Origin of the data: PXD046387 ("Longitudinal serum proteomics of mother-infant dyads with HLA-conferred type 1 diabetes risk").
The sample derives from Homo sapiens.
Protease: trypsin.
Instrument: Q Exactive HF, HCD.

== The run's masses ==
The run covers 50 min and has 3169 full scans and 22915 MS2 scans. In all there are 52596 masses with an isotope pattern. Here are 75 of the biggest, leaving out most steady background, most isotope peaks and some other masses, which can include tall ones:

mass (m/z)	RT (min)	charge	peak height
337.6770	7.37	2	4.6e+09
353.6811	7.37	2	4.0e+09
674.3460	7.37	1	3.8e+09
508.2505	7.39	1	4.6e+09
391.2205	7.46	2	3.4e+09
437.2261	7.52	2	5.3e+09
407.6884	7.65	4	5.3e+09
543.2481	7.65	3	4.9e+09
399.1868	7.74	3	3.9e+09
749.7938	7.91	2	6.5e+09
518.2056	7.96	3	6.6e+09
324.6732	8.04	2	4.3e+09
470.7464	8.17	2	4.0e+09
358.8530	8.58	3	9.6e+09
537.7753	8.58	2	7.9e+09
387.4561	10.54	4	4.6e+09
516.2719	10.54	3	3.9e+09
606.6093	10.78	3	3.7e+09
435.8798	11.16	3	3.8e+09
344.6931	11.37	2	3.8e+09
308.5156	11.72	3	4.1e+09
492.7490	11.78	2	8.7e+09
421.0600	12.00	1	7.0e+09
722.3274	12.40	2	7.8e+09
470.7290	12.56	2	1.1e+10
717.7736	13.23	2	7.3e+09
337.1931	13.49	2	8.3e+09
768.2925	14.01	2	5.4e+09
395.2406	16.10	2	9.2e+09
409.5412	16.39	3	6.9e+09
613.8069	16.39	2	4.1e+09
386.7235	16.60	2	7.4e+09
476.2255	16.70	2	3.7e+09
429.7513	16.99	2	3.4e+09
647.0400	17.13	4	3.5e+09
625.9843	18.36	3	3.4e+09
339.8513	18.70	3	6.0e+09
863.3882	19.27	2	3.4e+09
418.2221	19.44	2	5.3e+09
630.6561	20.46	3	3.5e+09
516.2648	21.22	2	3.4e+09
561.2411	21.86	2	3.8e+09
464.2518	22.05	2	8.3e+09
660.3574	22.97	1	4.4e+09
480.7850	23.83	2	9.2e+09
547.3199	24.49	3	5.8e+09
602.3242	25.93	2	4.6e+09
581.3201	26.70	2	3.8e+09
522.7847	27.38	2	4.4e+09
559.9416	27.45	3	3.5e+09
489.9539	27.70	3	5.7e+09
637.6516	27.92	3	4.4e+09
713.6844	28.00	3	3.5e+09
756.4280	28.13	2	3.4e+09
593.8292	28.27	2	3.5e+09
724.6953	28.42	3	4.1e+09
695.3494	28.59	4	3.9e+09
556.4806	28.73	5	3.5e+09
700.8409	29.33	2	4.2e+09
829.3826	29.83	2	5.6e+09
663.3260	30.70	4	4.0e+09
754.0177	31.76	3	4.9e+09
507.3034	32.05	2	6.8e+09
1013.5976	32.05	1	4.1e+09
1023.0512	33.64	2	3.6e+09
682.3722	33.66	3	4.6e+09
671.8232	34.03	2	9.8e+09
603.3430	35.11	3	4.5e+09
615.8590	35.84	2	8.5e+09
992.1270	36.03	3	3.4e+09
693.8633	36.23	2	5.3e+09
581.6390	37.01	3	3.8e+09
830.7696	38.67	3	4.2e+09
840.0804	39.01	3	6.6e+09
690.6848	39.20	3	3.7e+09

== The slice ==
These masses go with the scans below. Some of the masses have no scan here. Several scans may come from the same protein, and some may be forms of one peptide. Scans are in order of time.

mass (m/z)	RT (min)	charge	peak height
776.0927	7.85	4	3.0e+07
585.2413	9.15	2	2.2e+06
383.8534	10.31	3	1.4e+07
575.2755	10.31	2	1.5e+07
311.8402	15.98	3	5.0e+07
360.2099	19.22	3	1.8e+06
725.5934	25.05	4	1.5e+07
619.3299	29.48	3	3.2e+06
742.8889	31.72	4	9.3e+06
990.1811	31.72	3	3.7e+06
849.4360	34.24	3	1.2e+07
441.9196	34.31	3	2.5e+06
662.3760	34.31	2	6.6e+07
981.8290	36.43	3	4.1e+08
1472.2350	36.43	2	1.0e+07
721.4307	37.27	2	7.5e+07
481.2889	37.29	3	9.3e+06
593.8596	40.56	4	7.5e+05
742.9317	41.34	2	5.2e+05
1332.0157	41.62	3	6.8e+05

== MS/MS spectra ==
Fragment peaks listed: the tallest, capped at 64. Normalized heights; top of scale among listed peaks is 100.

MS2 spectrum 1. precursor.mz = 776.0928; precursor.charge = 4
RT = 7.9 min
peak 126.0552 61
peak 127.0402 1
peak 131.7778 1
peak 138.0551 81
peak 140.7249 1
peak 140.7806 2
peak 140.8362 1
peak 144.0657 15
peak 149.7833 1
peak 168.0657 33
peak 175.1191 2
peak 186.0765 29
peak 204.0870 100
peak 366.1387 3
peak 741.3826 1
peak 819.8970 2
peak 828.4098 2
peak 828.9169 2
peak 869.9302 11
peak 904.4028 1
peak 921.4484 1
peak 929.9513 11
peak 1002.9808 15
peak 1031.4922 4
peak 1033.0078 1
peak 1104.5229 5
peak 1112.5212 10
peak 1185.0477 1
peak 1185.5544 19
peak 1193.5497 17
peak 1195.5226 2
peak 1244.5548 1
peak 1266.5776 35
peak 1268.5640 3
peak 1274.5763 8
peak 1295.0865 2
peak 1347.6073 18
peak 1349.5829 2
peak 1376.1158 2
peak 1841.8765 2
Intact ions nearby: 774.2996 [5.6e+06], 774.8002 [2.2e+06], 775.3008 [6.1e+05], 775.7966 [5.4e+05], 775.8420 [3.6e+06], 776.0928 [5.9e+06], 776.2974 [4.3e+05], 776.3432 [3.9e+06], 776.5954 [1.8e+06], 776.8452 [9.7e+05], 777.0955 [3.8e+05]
Fragment annotation: no ion series assigned
Best hit: unknown

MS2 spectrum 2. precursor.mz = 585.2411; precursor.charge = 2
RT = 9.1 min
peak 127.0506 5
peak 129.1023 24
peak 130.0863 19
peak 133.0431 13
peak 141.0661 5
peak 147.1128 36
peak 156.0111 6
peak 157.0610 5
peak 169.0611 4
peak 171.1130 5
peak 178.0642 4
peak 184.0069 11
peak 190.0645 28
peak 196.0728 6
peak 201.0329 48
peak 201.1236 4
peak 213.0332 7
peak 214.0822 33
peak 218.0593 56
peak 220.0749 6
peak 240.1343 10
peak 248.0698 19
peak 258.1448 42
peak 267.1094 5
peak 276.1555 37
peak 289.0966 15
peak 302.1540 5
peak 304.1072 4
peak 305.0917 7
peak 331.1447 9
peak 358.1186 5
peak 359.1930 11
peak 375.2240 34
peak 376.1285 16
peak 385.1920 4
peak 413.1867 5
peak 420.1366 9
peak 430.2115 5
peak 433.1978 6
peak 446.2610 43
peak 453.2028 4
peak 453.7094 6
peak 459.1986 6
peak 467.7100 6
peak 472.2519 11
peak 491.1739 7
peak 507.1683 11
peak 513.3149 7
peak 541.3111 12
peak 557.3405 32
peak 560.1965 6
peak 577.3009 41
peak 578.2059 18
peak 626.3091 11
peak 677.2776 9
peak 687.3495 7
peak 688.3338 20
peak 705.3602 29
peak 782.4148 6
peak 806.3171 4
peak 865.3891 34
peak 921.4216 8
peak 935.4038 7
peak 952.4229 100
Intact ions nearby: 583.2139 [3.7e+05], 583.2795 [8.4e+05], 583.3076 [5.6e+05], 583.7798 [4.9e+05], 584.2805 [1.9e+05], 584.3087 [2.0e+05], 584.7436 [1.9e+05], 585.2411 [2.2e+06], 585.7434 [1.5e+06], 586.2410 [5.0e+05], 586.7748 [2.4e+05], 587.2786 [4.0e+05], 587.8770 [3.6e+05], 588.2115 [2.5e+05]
Fragment annotation: {"y1": 147.1128, "y2": 276.1555, "y3": 375.2240, "y4": 446.2610, "y5": 577.3009, "y6": 705.3602, "y7": 865.3891, "y7++": 433.1978, "y8": 952.4229, "b2": 218.0593, "b3": 305.0917, "y1-H2O": 129.1023, "y1-NH3": 130.0863, "y2-H2O": 258.1448, "y6-H2O": 687.3495, "y6-NH3": 688.3338, "y8-NH3": 935.4038, "y8-H2O++": 467.7100, "a2": 190.0645, "internal-AV": 171.1130, "internal-C(cam)S-CO": 220.0749, "internal-C(cam)S": 248.0698, "internal-C(cam)Q": 289.0966, "internal-MAV": 302.1540, "internal-QMA": 331.1447, "internal-SC(cam)Q-H2O": 358.1186, "internal-SC(cam)Q": 376.1285, "internal-C(cam)QM": 420.1366, "internal-QMAV": 430.2115, "internal-C(cam)QMA": 491.1739, "internal-SC(cam)QM": 507.1683, "imm(C(cam))": 133.0431}
Best hit: GC(cam)SC(cam)QMAVEK, 99%
From: Disintegrin and metalloproteinase domain-containing protein 12 (ADAM12, O43184)

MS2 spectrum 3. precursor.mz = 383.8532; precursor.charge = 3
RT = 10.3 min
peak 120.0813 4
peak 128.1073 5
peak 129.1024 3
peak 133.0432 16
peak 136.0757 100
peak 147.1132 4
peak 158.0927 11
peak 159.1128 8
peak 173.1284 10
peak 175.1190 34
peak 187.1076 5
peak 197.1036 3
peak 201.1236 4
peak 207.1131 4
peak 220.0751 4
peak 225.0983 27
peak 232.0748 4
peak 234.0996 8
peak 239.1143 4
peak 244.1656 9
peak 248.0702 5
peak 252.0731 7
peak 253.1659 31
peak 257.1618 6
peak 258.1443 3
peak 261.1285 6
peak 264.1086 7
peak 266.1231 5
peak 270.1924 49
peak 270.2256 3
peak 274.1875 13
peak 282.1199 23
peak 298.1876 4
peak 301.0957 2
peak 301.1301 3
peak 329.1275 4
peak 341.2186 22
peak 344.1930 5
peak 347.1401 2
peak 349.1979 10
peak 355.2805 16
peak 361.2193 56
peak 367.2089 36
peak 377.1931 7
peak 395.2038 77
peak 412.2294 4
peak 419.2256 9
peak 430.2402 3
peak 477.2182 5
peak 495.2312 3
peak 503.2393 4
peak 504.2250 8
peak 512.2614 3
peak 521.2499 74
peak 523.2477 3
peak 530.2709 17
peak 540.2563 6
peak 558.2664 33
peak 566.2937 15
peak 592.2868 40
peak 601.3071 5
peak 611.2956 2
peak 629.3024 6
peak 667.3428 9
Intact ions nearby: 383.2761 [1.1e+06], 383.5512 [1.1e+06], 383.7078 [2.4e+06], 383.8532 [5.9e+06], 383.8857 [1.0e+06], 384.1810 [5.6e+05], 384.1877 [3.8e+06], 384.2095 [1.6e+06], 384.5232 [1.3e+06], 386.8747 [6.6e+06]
Fragment annotation: {"y1": 175.1190, "y2": 274.1875, "y3": 361.2193, "y4": 521.2499, "y4++": 261.1285, "y5": 592.2868, "b2": 225.0983, "b3": 282.1199, "b4": 395.2038, "b5": 558.2664, "b6": 629.3024, "y1-NH3": 158.0927, "y2-NH3": 257.1618, "y3-NH3": 344.1930, "y4-H2O": 503.2393, "y4-NH3": 504.2250, "b3-H2O": 264.1086, "b4-H2O": 377.1931, "b5-H2O": 540.2563, "b6-H2O": 611.2956, "a2": 197.1036, "a4": 367.2089, "a5": 530.2709, "a6": 601.3071, "internal-SV-CO": 159.1128, "internal-SV": 187.1076, "internal-C(cam)S-CO": 220.0751, "internal-AC(cam)": 232.0748, "internal-C(cam)S": 248.0702, "internal-SGL": 258.1443, "internal-C(cam)SV-H2O": 329.1275, "internal-C(cam)SV": 347.1401, "imm(C(cam))": 133.0432, "imm(Y)": 136.0757}
Best hit: HSGLYAC(cam)SVR, 99%
From: Pregnancy-specific beta-1-glycoprotein 7 (PSG7, Q13046) (or a close relative)

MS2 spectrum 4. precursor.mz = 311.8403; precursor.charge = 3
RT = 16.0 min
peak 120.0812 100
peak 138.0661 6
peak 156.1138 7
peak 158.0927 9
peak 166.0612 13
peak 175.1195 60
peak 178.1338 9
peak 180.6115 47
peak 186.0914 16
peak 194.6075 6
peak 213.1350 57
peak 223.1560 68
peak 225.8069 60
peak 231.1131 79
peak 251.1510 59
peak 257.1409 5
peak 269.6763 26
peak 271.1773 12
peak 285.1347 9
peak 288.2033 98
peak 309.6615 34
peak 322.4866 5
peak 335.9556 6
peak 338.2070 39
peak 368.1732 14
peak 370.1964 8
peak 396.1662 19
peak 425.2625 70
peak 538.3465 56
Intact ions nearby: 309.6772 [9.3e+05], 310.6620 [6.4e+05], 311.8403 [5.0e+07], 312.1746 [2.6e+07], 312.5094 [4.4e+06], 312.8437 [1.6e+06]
Fragment annotation: {"y1": 175.1195, "y2": 288.2033, "y3": 425.2625, "y3++": 213.1350, "y4": 538.3465, "y4++": 269.6763, "b3": 396.1662, "y1-NH3": 158.0927, "y2-NH3": 271.1773, "a3": 368.1732, "internal-LH-CO": 223.1560, "internal-LH": 251.1510, "internal-HF-CO": 257.1409, "internal-HF": 285.1347, "imm(F)": 120.0812}
Best hit: (pyro)-QHFLHLR, 90% / (pyro)-QFHLHLR, 10%
From: Unconventional myosin-IXa (MYO9A, B2RTY4)

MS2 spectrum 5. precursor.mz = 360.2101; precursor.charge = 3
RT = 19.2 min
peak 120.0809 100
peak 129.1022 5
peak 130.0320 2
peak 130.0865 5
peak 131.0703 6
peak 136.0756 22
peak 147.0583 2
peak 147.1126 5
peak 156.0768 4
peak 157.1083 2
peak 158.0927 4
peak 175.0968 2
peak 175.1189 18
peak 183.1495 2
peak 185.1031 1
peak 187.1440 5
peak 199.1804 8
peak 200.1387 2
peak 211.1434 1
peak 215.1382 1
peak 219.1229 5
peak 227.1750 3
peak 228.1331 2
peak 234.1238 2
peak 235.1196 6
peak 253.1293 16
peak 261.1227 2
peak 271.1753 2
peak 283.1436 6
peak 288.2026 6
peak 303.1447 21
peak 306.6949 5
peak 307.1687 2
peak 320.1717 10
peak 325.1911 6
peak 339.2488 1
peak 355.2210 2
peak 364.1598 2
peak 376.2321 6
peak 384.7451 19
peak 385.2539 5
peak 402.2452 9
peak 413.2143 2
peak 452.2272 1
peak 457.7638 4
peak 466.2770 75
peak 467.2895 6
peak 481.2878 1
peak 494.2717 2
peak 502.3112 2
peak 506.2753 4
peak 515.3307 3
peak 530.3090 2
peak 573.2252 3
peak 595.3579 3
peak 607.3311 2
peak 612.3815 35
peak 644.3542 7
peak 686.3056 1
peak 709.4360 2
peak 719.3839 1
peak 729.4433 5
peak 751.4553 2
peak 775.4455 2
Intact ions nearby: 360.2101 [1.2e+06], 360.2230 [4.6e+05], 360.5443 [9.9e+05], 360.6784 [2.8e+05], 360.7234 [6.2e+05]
Fragment annotation: {"y1": 175.1189, "y2": 288.2026, "y3": 402.2452, "y4": 515.3307, "y5": 612.3815, "y5++": 306.6949, "y6++": 384.7451, "y7++": 466.2770, "b3++": 234.1238, "y1-H2O": 157.1083, "y1-NH3": 158.0927, "y2-NH3": 271.1753, "y5-NH3": 595.3579, "y6-NH3": 751.4553, "y6-NH3++": 376.2321, "y7-NH3++": 457.7638, "a2": 283.1436, "internal-PL-CO": 183.1495, "internal-LN-CO": 200.1387, "internal-PL": 211.1434, "internal-LN": 228.1331, "internal-YR": 320.1717, "internal-RPLN": 481.2878, "internal-YRPL": 530.3090, "imm(F)": 120.0809, "imm(Y)": 136.0756}
Best hit: FYRPLNIR, 99%
From: Disintegrin and metalloproteinase domain-containing protein 12 (ADAM12, O43184)

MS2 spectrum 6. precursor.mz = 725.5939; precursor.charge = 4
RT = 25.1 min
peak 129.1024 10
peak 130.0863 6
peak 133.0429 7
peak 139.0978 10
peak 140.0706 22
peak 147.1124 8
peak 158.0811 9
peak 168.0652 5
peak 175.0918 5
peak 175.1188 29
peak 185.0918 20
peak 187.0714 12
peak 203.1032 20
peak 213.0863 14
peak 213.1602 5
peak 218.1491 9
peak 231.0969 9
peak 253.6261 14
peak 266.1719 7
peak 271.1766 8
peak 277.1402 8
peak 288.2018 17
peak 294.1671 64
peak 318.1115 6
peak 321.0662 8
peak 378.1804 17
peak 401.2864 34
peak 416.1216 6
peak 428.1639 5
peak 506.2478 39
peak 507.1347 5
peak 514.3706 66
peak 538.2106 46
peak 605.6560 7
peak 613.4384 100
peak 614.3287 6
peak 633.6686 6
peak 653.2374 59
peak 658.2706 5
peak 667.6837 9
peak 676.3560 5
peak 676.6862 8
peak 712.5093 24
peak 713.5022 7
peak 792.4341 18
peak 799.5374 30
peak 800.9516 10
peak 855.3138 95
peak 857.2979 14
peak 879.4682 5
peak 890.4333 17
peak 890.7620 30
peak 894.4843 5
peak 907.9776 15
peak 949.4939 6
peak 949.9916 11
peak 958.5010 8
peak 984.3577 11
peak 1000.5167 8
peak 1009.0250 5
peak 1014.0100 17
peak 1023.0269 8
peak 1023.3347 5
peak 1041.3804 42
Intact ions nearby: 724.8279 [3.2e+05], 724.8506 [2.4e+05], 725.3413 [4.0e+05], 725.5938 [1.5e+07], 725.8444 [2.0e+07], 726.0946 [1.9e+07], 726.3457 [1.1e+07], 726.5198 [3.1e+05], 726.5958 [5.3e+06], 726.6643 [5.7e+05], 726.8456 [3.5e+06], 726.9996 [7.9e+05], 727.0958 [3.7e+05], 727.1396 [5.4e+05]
Fragment annotation: no ion series assigned
Best hit: no reliable match

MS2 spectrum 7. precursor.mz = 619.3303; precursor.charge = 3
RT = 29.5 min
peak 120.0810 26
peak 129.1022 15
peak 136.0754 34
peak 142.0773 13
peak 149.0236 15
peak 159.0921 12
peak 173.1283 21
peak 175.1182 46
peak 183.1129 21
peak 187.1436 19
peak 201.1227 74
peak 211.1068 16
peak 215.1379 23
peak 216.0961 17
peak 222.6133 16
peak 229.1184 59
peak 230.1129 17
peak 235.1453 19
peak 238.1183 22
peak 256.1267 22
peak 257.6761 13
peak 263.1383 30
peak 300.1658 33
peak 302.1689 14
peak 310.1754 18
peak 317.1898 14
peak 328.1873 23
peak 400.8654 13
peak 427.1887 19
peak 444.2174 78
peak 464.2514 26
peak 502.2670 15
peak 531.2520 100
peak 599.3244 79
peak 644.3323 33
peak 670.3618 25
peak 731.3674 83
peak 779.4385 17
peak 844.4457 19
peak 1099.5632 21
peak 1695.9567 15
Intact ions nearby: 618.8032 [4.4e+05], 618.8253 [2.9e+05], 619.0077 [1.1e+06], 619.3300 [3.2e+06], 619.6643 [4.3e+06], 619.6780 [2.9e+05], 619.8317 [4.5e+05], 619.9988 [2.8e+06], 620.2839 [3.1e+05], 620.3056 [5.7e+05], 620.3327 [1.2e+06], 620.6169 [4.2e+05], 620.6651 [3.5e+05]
Fragment annotation: no ion series assigned
Best hit: unknown

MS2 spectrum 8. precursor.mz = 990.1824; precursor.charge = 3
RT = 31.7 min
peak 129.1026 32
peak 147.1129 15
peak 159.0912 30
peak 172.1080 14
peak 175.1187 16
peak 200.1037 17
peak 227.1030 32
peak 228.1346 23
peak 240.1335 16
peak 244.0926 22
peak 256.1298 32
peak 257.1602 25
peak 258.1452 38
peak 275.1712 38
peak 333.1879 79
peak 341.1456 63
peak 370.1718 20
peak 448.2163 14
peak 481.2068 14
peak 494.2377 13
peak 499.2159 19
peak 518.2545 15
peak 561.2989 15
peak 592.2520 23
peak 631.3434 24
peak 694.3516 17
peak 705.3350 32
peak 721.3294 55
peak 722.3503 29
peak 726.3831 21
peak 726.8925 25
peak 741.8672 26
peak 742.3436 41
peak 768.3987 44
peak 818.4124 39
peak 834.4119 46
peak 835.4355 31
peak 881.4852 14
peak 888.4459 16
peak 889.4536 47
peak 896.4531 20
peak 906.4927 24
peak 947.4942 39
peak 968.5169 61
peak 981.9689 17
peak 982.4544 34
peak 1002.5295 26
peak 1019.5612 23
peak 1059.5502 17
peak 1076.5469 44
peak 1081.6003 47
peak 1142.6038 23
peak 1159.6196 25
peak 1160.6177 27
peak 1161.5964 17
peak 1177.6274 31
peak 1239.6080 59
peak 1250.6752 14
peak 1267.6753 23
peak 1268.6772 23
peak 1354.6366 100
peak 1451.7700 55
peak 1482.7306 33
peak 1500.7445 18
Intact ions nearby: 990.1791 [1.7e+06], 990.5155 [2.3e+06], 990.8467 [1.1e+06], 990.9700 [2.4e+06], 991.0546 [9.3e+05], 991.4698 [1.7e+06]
Fragment annotation: {"y1": 147.1129, "y2": 275.1712, "y4": 518.2545, "y5": 631.3434, "y6": 768.3987, "y7": 881.4852, "y8": 968.5169, "y9": 1081.6003, "y10": 1267.6753, "y12": 1451.7700, "y12++": 726.3831, "y15++": 896.4531, "y27+++": 947.4942, "b2": 200.1037, "b8": 722.3503, "b9": 835.4355, "b10": 906.4927, "b11": 1019.5612, "b13": 1177.6274, "y1-H2O": 129.1026, "y2-H2O": 257.1602, "y2-NH3": 258.1452, "y23-H2O++": 1268.6772, "b7-NH3": 592.2520, "b8-NH3": 705.3350, "b9-NH3": 818.4124, "b10-NH3": 889.4536, "b11-NH3": 1002.5295, "b12-NH3": 1059.5502, "b13-H2O": 1159.6196, "b13-NH3": 1160.6177, "b16-NH3": 1500.7445, "a2": 172.1080, "internal-PE": 227.1030, "internal-EN": 244.0926, "internal-GTP": 256.1298, "internal-PEN": 341.1456, "internal-HLQD": 494.2377, "imm(W)": 159.0912}
Best hit: QAAGSGHLLALGTPENPSWLSLHLQDQK, 99%
From: Sex hormone-binding globulin (SHBG, P04278)

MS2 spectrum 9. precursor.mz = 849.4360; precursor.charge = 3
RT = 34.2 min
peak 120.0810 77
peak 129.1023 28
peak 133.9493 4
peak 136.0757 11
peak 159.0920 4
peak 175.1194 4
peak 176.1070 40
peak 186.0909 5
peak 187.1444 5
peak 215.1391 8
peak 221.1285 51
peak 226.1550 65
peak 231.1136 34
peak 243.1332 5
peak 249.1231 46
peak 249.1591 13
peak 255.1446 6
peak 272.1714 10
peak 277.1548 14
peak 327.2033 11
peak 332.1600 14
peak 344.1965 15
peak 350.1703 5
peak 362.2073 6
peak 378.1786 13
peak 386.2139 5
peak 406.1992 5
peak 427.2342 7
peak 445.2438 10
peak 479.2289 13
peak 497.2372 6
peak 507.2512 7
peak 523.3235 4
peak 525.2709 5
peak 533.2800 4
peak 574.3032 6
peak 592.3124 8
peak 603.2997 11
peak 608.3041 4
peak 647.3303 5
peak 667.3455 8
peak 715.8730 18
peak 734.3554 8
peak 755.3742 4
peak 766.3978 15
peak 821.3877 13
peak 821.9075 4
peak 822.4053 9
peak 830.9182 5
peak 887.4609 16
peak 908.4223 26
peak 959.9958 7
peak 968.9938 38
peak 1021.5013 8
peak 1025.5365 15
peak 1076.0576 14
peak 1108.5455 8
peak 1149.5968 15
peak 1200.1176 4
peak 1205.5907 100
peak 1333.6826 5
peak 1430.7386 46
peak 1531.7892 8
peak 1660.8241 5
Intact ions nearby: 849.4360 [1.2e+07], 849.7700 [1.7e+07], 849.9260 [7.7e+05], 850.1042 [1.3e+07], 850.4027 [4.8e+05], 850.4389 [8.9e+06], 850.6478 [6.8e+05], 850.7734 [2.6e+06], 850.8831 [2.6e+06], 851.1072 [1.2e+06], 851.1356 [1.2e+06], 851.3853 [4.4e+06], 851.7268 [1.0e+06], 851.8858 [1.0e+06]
Fragment annotation: {"y1": 175.1194, "y2": 272.1714, "y3": 386.2139, "y4": 533.2800, "y5": 647.3303, "y6": 734.3554, "y7": 821.3877, "y8": 908.4223, "y9": 1021.5013, "y10": 1108.5455, "y11": 1205.5907, "y11++": 603.2997, "y12": 1333.6826, "y12++": 667.3455, "y13": 1430.7386, "y13++": 715.8730, "y14": 1531.7892, "y14++": 766.3978, "y15": 1660.8241, "y15++": 830.9182, "y16++": 887.4609, "y17++": 968.9938, "y18++": 1025.5365, "y19++": 1076.0576, "y20++": 1149.5968, "y21++": 1200.1176, "b2": 249.1231, "b4": 497.2372, "y2-NH3": 255.1446, "y15-H2O++": 821.9075, "y15-NH3++": 822.4053, "y17-H2O++": 959.9958, "b2-H2O": 231.1136, "b3-H2O": 378.1786, "b4-H2O": 479.2289, "b5-H2O": 592.3124, "b6-H2O": 755.3742, "a2": 221.1285, "internal-TL-CO": 187.1444, "internal-TL": 215.1391, "internal-PK": 226.1550, "internal-LE": 243.1332, "internal-LY-CO": 249.1591, "internal-LY": 277.1548, "internal-TPK": 327.2033, "internal-TFT-H2O": 332.1600, "internal-FTL-H2O": 344.1965, "internal-TFT": 350.1703, "internal-FTL": 362.2073, "internal-YLE": 406.1992, "internal-PKPSI": 523.3235, "internal-FTLY": 525.2709, "imm(F)": 120.0810, "imm(Y)": 136.0757}
Best hit: FTFTLYLETPKPSISSSNFNPR, 99%
From: Pregnancy-specific beta-1-glycoprotein 7 (PSG7, Q13046)

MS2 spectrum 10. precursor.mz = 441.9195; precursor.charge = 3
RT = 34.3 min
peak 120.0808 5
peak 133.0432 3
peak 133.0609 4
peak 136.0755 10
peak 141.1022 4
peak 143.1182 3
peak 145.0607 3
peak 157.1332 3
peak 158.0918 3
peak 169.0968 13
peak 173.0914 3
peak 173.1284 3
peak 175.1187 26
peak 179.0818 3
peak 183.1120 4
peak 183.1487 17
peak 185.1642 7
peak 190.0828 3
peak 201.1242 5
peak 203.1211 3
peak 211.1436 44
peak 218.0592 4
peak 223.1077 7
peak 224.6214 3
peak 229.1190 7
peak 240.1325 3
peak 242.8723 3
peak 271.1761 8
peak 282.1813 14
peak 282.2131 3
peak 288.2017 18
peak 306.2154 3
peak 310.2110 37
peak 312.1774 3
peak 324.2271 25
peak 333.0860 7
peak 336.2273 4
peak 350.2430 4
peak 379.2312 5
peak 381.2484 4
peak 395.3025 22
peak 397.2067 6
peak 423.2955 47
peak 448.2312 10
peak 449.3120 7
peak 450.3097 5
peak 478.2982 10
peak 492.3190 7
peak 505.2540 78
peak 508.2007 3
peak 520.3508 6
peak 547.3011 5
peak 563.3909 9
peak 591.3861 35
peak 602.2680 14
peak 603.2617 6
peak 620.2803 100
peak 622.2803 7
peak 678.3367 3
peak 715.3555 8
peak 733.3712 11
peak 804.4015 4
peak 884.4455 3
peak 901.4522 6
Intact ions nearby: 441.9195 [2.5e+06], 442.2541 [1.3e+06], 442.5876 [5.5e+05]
Fragment annotation: {"y1": 175.1187, "y2": 288.2017, "y3": 448.2312, "y3++": 224.6214, "y4": 505.2540, "y5": 620.2803, "y6": 733.3712, "y7": 804.4015, "y8": 901.4522, "b2": 211.1436, "b3": 324.2271, "b4": 423.2955, "b5": 520.3508, "b6": 591.3861, "y1-NH3": 158.0918, "y2-NH3": 271.1761, "y5-H2O": 602.2680, "y6-H2O": 715.3555, "b3-H2O": 306.2154, "a2": 183.1487, "a4": 395.3025, "a6": 563.3909, "internal-PA-CO": 141.1022, "internal-PA": 169.0968, "internal-LD-CO": 201.1242, "internal-GC(cam)": 218.0592, "internal-LD": 229.1190, "internal-PAL": 282.1813, "internal-PLV": 310.2110, "internal-DGC(cam)": 333.0860, "internal-LVPA": 381.2484, "internal-PALD": 397.2067, "internal-PLVPA": 478.2982, "imm(C(cam))": 133.0432}
Best hit: LPLVPALDGC(cam)LR, 99%
From: Sex hormone-binding globulin (SHBG, P04278)

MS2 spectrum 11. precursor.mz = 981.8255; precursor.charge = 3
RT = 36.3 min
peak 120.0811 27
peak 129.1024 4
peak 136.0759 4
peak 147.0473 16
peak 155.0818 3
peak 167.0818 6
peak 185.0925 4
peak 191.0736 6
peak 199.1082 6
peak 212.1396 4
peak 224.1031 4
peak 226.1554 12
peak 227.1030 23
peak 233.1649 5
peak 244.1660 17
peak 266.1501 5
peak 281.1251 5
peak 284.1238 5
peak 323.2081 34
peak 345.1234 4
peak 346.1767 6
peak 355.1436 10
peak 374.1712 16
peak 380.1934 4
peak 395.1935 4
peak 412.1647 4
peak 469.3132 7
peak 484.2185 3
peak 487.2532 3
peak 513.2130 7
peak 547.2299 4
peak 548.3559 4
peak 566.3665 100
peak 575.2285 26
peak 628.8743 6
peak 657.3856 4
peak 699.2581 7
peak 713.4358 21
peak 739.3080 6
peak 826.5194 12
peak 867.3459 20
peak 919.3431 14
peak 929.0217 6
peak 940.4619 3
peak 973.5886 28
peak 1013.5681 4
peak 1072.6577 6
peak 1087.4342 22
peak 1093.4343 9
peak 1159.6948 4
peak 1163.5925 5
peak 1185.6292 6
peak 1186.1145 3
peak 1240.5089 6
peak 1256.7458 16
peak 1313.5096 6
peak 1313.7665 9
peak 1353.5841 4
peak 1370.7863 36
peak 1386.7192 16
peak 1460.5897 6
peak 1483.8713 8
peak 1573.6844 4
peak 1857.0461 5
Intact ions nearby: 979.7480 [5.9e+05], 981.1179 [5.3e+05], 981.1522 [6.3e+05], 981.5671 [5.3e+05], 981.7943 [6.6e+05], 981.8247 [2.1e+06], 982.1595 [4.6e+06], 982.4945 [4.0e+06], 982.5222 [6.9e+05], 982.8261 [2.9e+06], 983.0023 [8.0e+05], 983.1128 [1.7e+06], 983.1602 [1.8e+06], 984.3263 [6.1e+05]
Fragment annotation: {"y2": 244.1660, "y4": 469.3132, "y5": 566.3665, "y6": 713.4358, "y7": 826.5194, "y8": 973.5886, "y9": 1072.6577, "y10": 1159.6948, "y11": 1256.7458, "y11++": 628.8743, "y12": 1313.7665, "y12++": 657.3856, "y13": 1370.7863, "y14": 1483.8713, "y17": 1857.0461, "y17++": 929.0217, "b5": 575.2285, "b8": 919.3431, "b10": 1087.4342, "b13": 1460.5897, "b14": 1573.6844, "y1-H2O": 129.1024, "y2-H2O": 226.1554, "internal-GP": 155.0818, "internal-PS-H2O": 167.0818, "internal-PS": 185.0925, "internal-PE-CO": 199.1082, "internal-PE": 227.1030, "internal-PAP": 266.1501, "internal-PPK": 323.2081, "internal-C(cam)PS": 345.1234, "internal-PPC(cam)": 355.1436, "internal-PEF": 374.1712, "internal-PAPE": 395.1935, "internal-GPPC(cam)": 412.1647, "internal-PEFL": 487.2532, "internal-PSC(cam)PA": 513.2130, "internal-PPC(cam)PSC(cam)": 699.2581, "imm(F)": 120.0811, "imm(Y)": 136.0759}
Best hit: YGPPC(cam)PSC(cam)PAPEFLGGPSVFLFPPKPK, 99%
From: Immunoglobulin heavy constant gamma 4 (IGHG4, P01861)

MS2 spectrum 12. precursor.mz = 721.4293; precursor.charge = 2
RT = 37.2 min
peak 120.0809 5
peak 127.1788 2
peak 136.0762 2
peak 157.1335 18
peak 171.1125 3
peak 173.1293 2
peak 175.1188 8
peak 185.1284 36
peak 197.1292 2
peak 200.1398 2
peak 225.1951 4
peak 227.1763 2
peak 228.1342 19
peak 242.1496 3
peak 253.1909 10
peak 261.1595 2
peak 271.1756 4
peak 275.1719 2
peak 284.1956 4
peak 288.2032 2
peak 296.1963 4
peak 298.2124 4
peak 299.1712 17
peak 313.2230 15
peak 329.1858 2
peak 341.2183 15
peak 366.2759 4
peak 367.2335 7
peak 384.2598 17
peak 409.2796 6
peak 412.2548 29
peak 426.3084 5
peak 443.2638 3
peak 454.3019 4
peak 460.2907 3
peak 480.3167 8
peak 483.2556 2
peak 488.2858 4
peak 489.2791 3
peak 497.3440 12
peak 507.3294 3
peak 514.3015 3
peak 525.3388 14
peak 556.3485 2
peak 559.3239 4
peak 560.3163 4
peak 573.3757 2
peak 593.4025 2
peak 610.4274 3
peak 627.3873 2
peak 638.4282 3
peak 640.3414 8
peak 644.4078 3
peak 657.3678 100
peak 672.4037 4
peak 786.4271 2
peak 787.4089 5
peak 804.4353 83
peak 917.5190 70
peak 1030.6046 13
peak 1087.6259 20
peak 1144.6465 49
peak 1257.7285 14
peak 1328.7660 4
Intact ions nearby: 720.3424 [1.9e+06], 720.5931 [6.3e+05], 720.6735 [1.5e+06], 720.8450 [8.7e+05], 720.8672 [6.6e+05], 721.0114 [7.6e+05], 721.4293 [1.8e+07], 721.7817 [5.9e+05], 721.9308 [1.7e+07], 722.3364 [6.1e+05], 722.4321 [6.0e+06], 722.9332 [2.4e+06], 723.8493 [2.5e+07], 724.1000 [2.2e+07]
Fragment annotation: {"y1": 175.1188, "y2": 288.2032, "y4": 489.2791, "y5": 560.3163, "y6": 657.3678, "y7": 804.4353, "y8": 917.5190, "y9": 1030.6046, "y10": 1087.6259, "y11": 1144.6465, "y12": 1257.7285, "y13": 1328.7660, "b2": 185.1284, "b3": 298.2124, "b5": 412.2548, "b6": 525.3388, "b7": 638.4282, "y2-NH3": 271.1756, "y6-NH3": 640.3414, "y7-H2O": 786.4271, "y7-NH3": 787.4089, "b6-H2O": 507.3294, "a2": 157.1335, "a5": 384.2598, "a6": 497.3440, "a7": 610.4274, "internal-LG": 171.1125, "internal-NL-CO": 200.1398, "internal-LL": 227.1763, "internal-NL": 228.1342, "internal-ALG": 242.1496, "internal-LF": 261.1595, "internal-GLL": 284.1956, "internal-ALGG": 299.1712, "internal-LGGL": 341.2183, "internal-PASNL": 483.2556, "imm(F)": 120.0809}
Best hit: IALGGLLFPASNLR, 99%
From: Sex hormone-binding globulin (SHBG, P04278)

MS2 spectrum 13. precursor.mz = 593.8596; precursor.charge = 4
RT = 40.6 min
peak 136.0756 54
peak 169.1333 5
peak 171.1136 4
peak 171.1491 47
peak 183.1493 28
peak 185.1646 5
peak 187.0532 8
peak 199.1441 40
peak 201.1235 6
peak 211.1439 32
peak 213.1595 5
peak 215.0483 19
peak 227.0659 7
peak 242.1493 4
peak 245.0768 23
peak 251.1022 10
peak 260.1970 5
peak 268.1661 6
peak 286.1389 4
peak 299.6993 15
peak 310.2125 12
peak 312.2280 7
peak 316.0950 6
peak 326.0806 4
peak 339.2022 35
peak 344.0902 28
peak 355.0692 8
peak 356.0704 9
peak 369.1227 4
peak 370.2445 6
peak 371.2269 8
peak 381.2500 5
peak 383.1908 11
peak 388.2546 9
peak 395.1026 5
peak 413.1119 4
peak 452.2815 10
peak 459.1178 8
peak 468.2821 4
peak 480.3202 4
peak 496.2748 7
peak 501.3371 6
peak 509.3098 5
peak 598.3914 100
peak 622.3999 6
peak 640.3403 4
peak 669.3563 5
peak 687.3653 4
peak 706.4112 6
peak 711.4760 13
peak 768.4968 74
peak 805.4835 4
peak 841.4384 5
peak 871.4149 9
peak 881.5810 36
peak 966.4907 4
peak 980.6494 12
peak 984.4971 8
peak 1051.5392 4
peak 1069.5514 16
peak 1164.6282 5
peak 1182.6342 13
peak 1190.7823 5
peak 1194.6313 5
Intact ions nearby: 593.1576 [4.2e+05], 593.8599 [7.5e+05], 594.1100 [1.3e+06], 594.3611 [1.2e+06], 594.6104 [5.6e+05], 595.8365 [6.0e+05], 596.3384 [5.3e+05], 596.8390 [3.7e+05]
Fragment annotation: {"y2": 260.1970, "y3": 388.2546, "y4": 501.3371, "y5": 598.3914, "y5++": 299.6993, "y6": 711.4760, "y7": 768.4968, "y8": 881.5810, "y9": 980.6494, "y11": 1190.7823, "b2": 199.1441, "b3": 312.2280, "b8": 687.3653, "b10": 841.4384, "b12": 1069.5514, "b13": 1182.6342, "y3-H2O": 370.2445, "y3-NH3": 371.2269, "b4-H2O": 381.2500, "b5-H2O": 468.2821, "b8-H2O": 669.3563, "b12-H2O": 1051.5392, "b13-H2O": 1164.6282, "a2": 171.1491, "internal-GL": 171.1136, "internal-LP-CO": 183.1493, "internal-VL-CO": 185.1646, "internal-LS": 201.1235, "internal-LP": 211.1439, "internal-VL": 213.1595, "internal-LQ": 242.1493, "internal-PGL": 268.1661, "internal-GLD": 286.1389, "internal-PLV": 310.2125, "internal-PLQ": 339.2022, "internal-PGLD": 383.1908, "internal-PLVLG": 480.3202, "internal-PGLDL": 496.2748}
Best hit: VVLSSGSGPGLDLPLVLGLPLQLK, 99%
From: Sex hormone-binding globulin (SHBG, P04278)

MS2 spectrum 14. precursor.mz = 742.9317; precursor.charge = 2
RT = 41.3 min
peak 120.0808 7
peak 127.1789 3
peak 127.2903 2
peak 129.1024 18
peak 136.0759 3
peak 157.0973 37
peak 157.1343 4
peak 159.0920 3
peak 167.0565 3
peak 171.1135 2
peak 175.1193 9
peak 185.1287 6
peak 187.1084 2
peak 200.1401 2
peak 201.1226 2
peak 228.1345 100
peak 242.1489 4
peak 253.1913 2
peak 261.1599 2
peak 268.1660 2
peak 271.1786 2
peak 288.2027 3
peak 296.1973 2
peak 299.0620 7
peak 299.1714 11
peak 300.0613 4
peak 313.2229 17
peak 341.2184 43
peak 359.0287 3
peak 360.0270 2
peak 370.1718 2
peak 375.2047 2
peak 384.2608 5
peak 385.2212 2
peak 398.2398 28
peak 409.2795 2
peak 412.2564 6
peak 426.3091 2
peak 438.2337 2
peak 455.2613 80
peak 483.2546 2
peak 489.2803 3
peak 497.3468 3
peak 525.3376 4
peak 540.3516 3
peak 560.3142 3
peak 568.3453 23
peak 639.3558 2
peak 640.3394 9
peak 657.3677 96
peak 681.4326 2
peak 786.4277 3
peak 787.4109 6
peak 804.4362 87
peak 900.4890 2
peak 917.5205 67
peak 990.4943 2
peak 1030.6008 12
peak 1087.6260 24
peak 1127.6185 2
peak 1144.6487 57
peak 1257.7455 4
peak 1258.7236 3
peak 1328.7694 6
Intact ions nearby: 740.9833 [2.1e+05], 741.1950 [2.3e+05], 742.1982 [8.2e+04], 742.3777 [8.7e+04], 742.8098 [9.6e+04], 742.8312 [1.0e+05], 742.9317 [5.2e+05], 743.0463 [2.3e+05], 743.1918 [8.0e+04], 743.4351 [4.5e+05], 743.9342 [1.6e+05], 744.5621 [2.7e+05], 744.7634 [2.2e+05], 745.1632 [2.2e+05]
Relative to scan 12, this peptide measures about 43.00 Da heavier. Recurring here: scan 12's y5, y6, y7, y8, y9, y10, y11 and y13. Shifted by that mass: scan 12's b2 to 228.1345, b3 to 341.2184, b5 to 455.2613, b6 to 568.3453, b7 to 681.4326.
Fragment annotation: {"y1": 175.1193, "y2": 288.2027, "y4": 489.2803, "y5": 560.3142, "y6": 657.3677, "y7": 804.4362, "y8": 917.5205, "y9": 1030.6008, "y10": 1087.6260, "y11": 1144.6487, "y13": 1328.7694, "b1": 157.0973, "b2": 228.1345, "b3": 341.2184, "b4": 398.2398, "b5": 455.2613, "b6": 568.3453, "b7": 681.4326, "y2-NH3": 271.1786, "y3-NH3": 385.2212, "y6-H2O": 639.3558, "y6-NH3": 640.3394, "y7-H2O": 786.4277, "y7-NH3": 787.4109, "y8-NH3": 900.4890, "y11-NH3": 1127.6185, "a1": 129.1024, "a2": 200.1401, "a3": 313.2229, "a6": 540.3516, "internal-AL-CO": 157.1343, "internal-LG": 171.1135, "internal-AL": 185.1287, "internal-ALG": 242.1489, "internal-LF": 261.1599, "internal-ALGG": 299.1714, "internal-PASN": 370.1718, "internal-PASNL": 483.2546, "imm(F)": 120.0808}
Best hit: (carb)-IALGGLLFPASNLR, 90%
From: Sex hormone-binding globulin (SHBG, P04278)

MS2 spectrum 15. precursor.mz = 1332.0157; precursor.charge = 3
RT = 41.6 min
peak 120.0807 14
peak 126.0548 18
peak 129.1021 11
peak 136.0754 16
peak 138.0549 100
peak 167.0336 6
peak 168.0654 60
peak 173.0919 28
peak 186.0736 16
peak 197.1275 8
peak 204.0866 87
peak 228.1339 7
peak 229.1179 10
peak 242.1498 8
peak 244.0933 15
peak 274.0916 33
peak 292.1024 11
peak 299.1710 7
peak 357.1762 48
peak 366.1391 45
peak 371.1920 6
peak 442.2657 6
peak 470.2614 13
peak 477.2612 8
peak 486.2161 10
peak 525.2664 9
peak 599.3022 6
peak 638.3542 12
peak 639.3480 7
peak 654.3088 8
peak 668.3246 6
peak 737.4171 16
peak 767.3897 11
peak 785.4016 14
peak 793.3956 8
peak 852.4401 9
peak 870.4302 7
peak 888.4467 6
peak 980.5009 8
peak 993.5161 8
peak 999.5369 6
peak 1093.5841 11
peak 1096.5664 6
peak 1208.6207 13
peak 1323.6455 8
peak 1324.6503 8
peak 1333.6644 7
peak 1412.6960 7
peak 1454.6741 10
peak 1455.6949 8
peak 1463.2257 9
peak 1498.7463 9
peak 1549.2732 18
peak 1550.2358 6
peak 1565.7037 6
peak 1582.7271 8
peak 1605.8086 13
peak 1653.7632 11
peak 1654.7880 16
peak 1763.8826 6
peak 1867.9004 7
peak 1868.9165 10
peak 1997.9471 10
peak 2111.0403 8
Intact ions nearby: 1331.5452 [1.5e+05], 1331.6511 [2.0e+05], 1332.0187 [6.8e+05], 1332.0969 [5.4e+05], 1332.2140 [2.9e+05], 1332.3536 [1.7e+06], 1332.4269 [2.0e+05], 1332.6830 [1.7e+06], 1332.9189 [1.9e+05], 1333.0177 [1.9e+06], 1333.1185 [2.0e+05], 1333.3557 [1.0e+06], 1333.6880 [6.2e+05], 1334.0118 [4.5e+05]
Fragment annotation: {"y4": 477.2612, "y6": 737.4171, "y7": 852.4401, "y8": 980.5009, "y9": 1093.5841, "y10": 1208.6207, "y11": 1323.6455, "y12": 1454.6741, "y13": 1582.7271, "y14": 1653.7632, "y16": 1867.9004, "b2": 229.1179, "b3": 357.1762, "b4": 470.2614, "b5": 599.3022, "b7": 785.4016, "b9": 999.5369, "y1-H2O": 129.1021, "y13-NH3": 1565.7037, "y23-NH3++": 1324.6503, "b6-H2O": 668.3246, "b7-H2O": 767.3897, "a4": 442.2657, "internal-QIE": 371.1920, "internal-DQIE": 486.2161, "imm(F)": 120.0807, "y16 M+1": 1868.9165}
Best hit: LDQIESVITATSANTQLVLETLAQMDDLQDFLSKDK, 90%
From: Inter-alpha-trypsin inhibitor heavy chain H2 (ITIH2, P19823)

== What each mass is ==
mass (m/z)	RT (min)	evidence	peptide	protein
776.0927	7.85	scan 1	unknown	-
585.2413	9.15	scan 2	GC(cam)SC(cam)QMAVEK	ADAM12
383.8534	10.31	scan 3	HSGLYAC(cam)SVR	PSG7 (or a close relative)
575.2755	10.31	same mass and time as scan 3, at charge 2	HSGLYAC(cam)SVR	PSG7 (or a close relative)
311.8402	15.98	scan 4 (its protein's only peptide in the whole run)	(pyro)-QHFLHLR	MYO9A (rests on one peptide)
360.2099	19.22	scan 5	FYRPLNIR	ADAM12
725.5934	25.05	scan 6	unknown	-
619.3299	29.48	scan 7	unknown	-
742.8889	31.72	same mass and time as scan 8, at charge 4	QAAGSGHLLALGTPENPSWLSLHLQDQK	SHBG
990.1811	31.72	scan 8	QAAGSGHLLALGTPENPSWLSLHLQDQK	SHBG
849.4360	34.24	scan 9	FTFTLYLETPKPSISSSNFNPR	PSG7
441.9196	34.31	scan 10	LPLVPALDGC(cam)LR	SHBG
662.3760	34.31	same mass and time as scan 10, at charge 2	LPLVPALDGC(cam)LR	SHBG
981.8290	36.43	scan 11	YGPPC(cam)PSC(cam)PAPEFLGGPSVFLFPPKPK	IGHG4
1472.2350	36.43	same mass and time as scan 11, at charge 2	YGPPC(cam)PSC(cam)PAPEFLGGPSVFLFPPKPK	IGHG4
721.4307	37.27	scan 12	IALGGLLFPASNLR	SHBG
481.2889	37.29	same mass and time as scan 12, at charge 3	IALGGLLFPASNLR	SHBG
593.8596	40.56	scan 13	VVLSSGSGPGLDLPLVLGLPLQLK	SHBG
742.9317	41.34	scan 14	(carb)-IALGGLLFPASNLR	SHBG
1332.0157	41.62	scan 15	LDQIESVITATSANTQLVLETLAQMDDLQDFLSKDK	ITIH2

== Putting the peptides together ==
- Scans 2 and 5: 2 peptides of Disintegrin and metalloproteinase domain-containing protein 12 (ADAM12, O43184). These scans cover residues 251-258 and 366-375 of its 909 residues.
- Scans 3 and 9: 2 peptides of Pregnancy-specific beta-1-glycoprotein 7 (PSG7, Q13046). These scans cover residues 138-159 and 388-397 of its 419 residues. 1 of the peptides could also come from a close relative.
- Scans 8, 10, 12, 13 and 14: 4 peptides of Sex hormone-binding globulin (SHBG, P04278). These scans cover residues 170-195 and 258-309 of its 402 residues.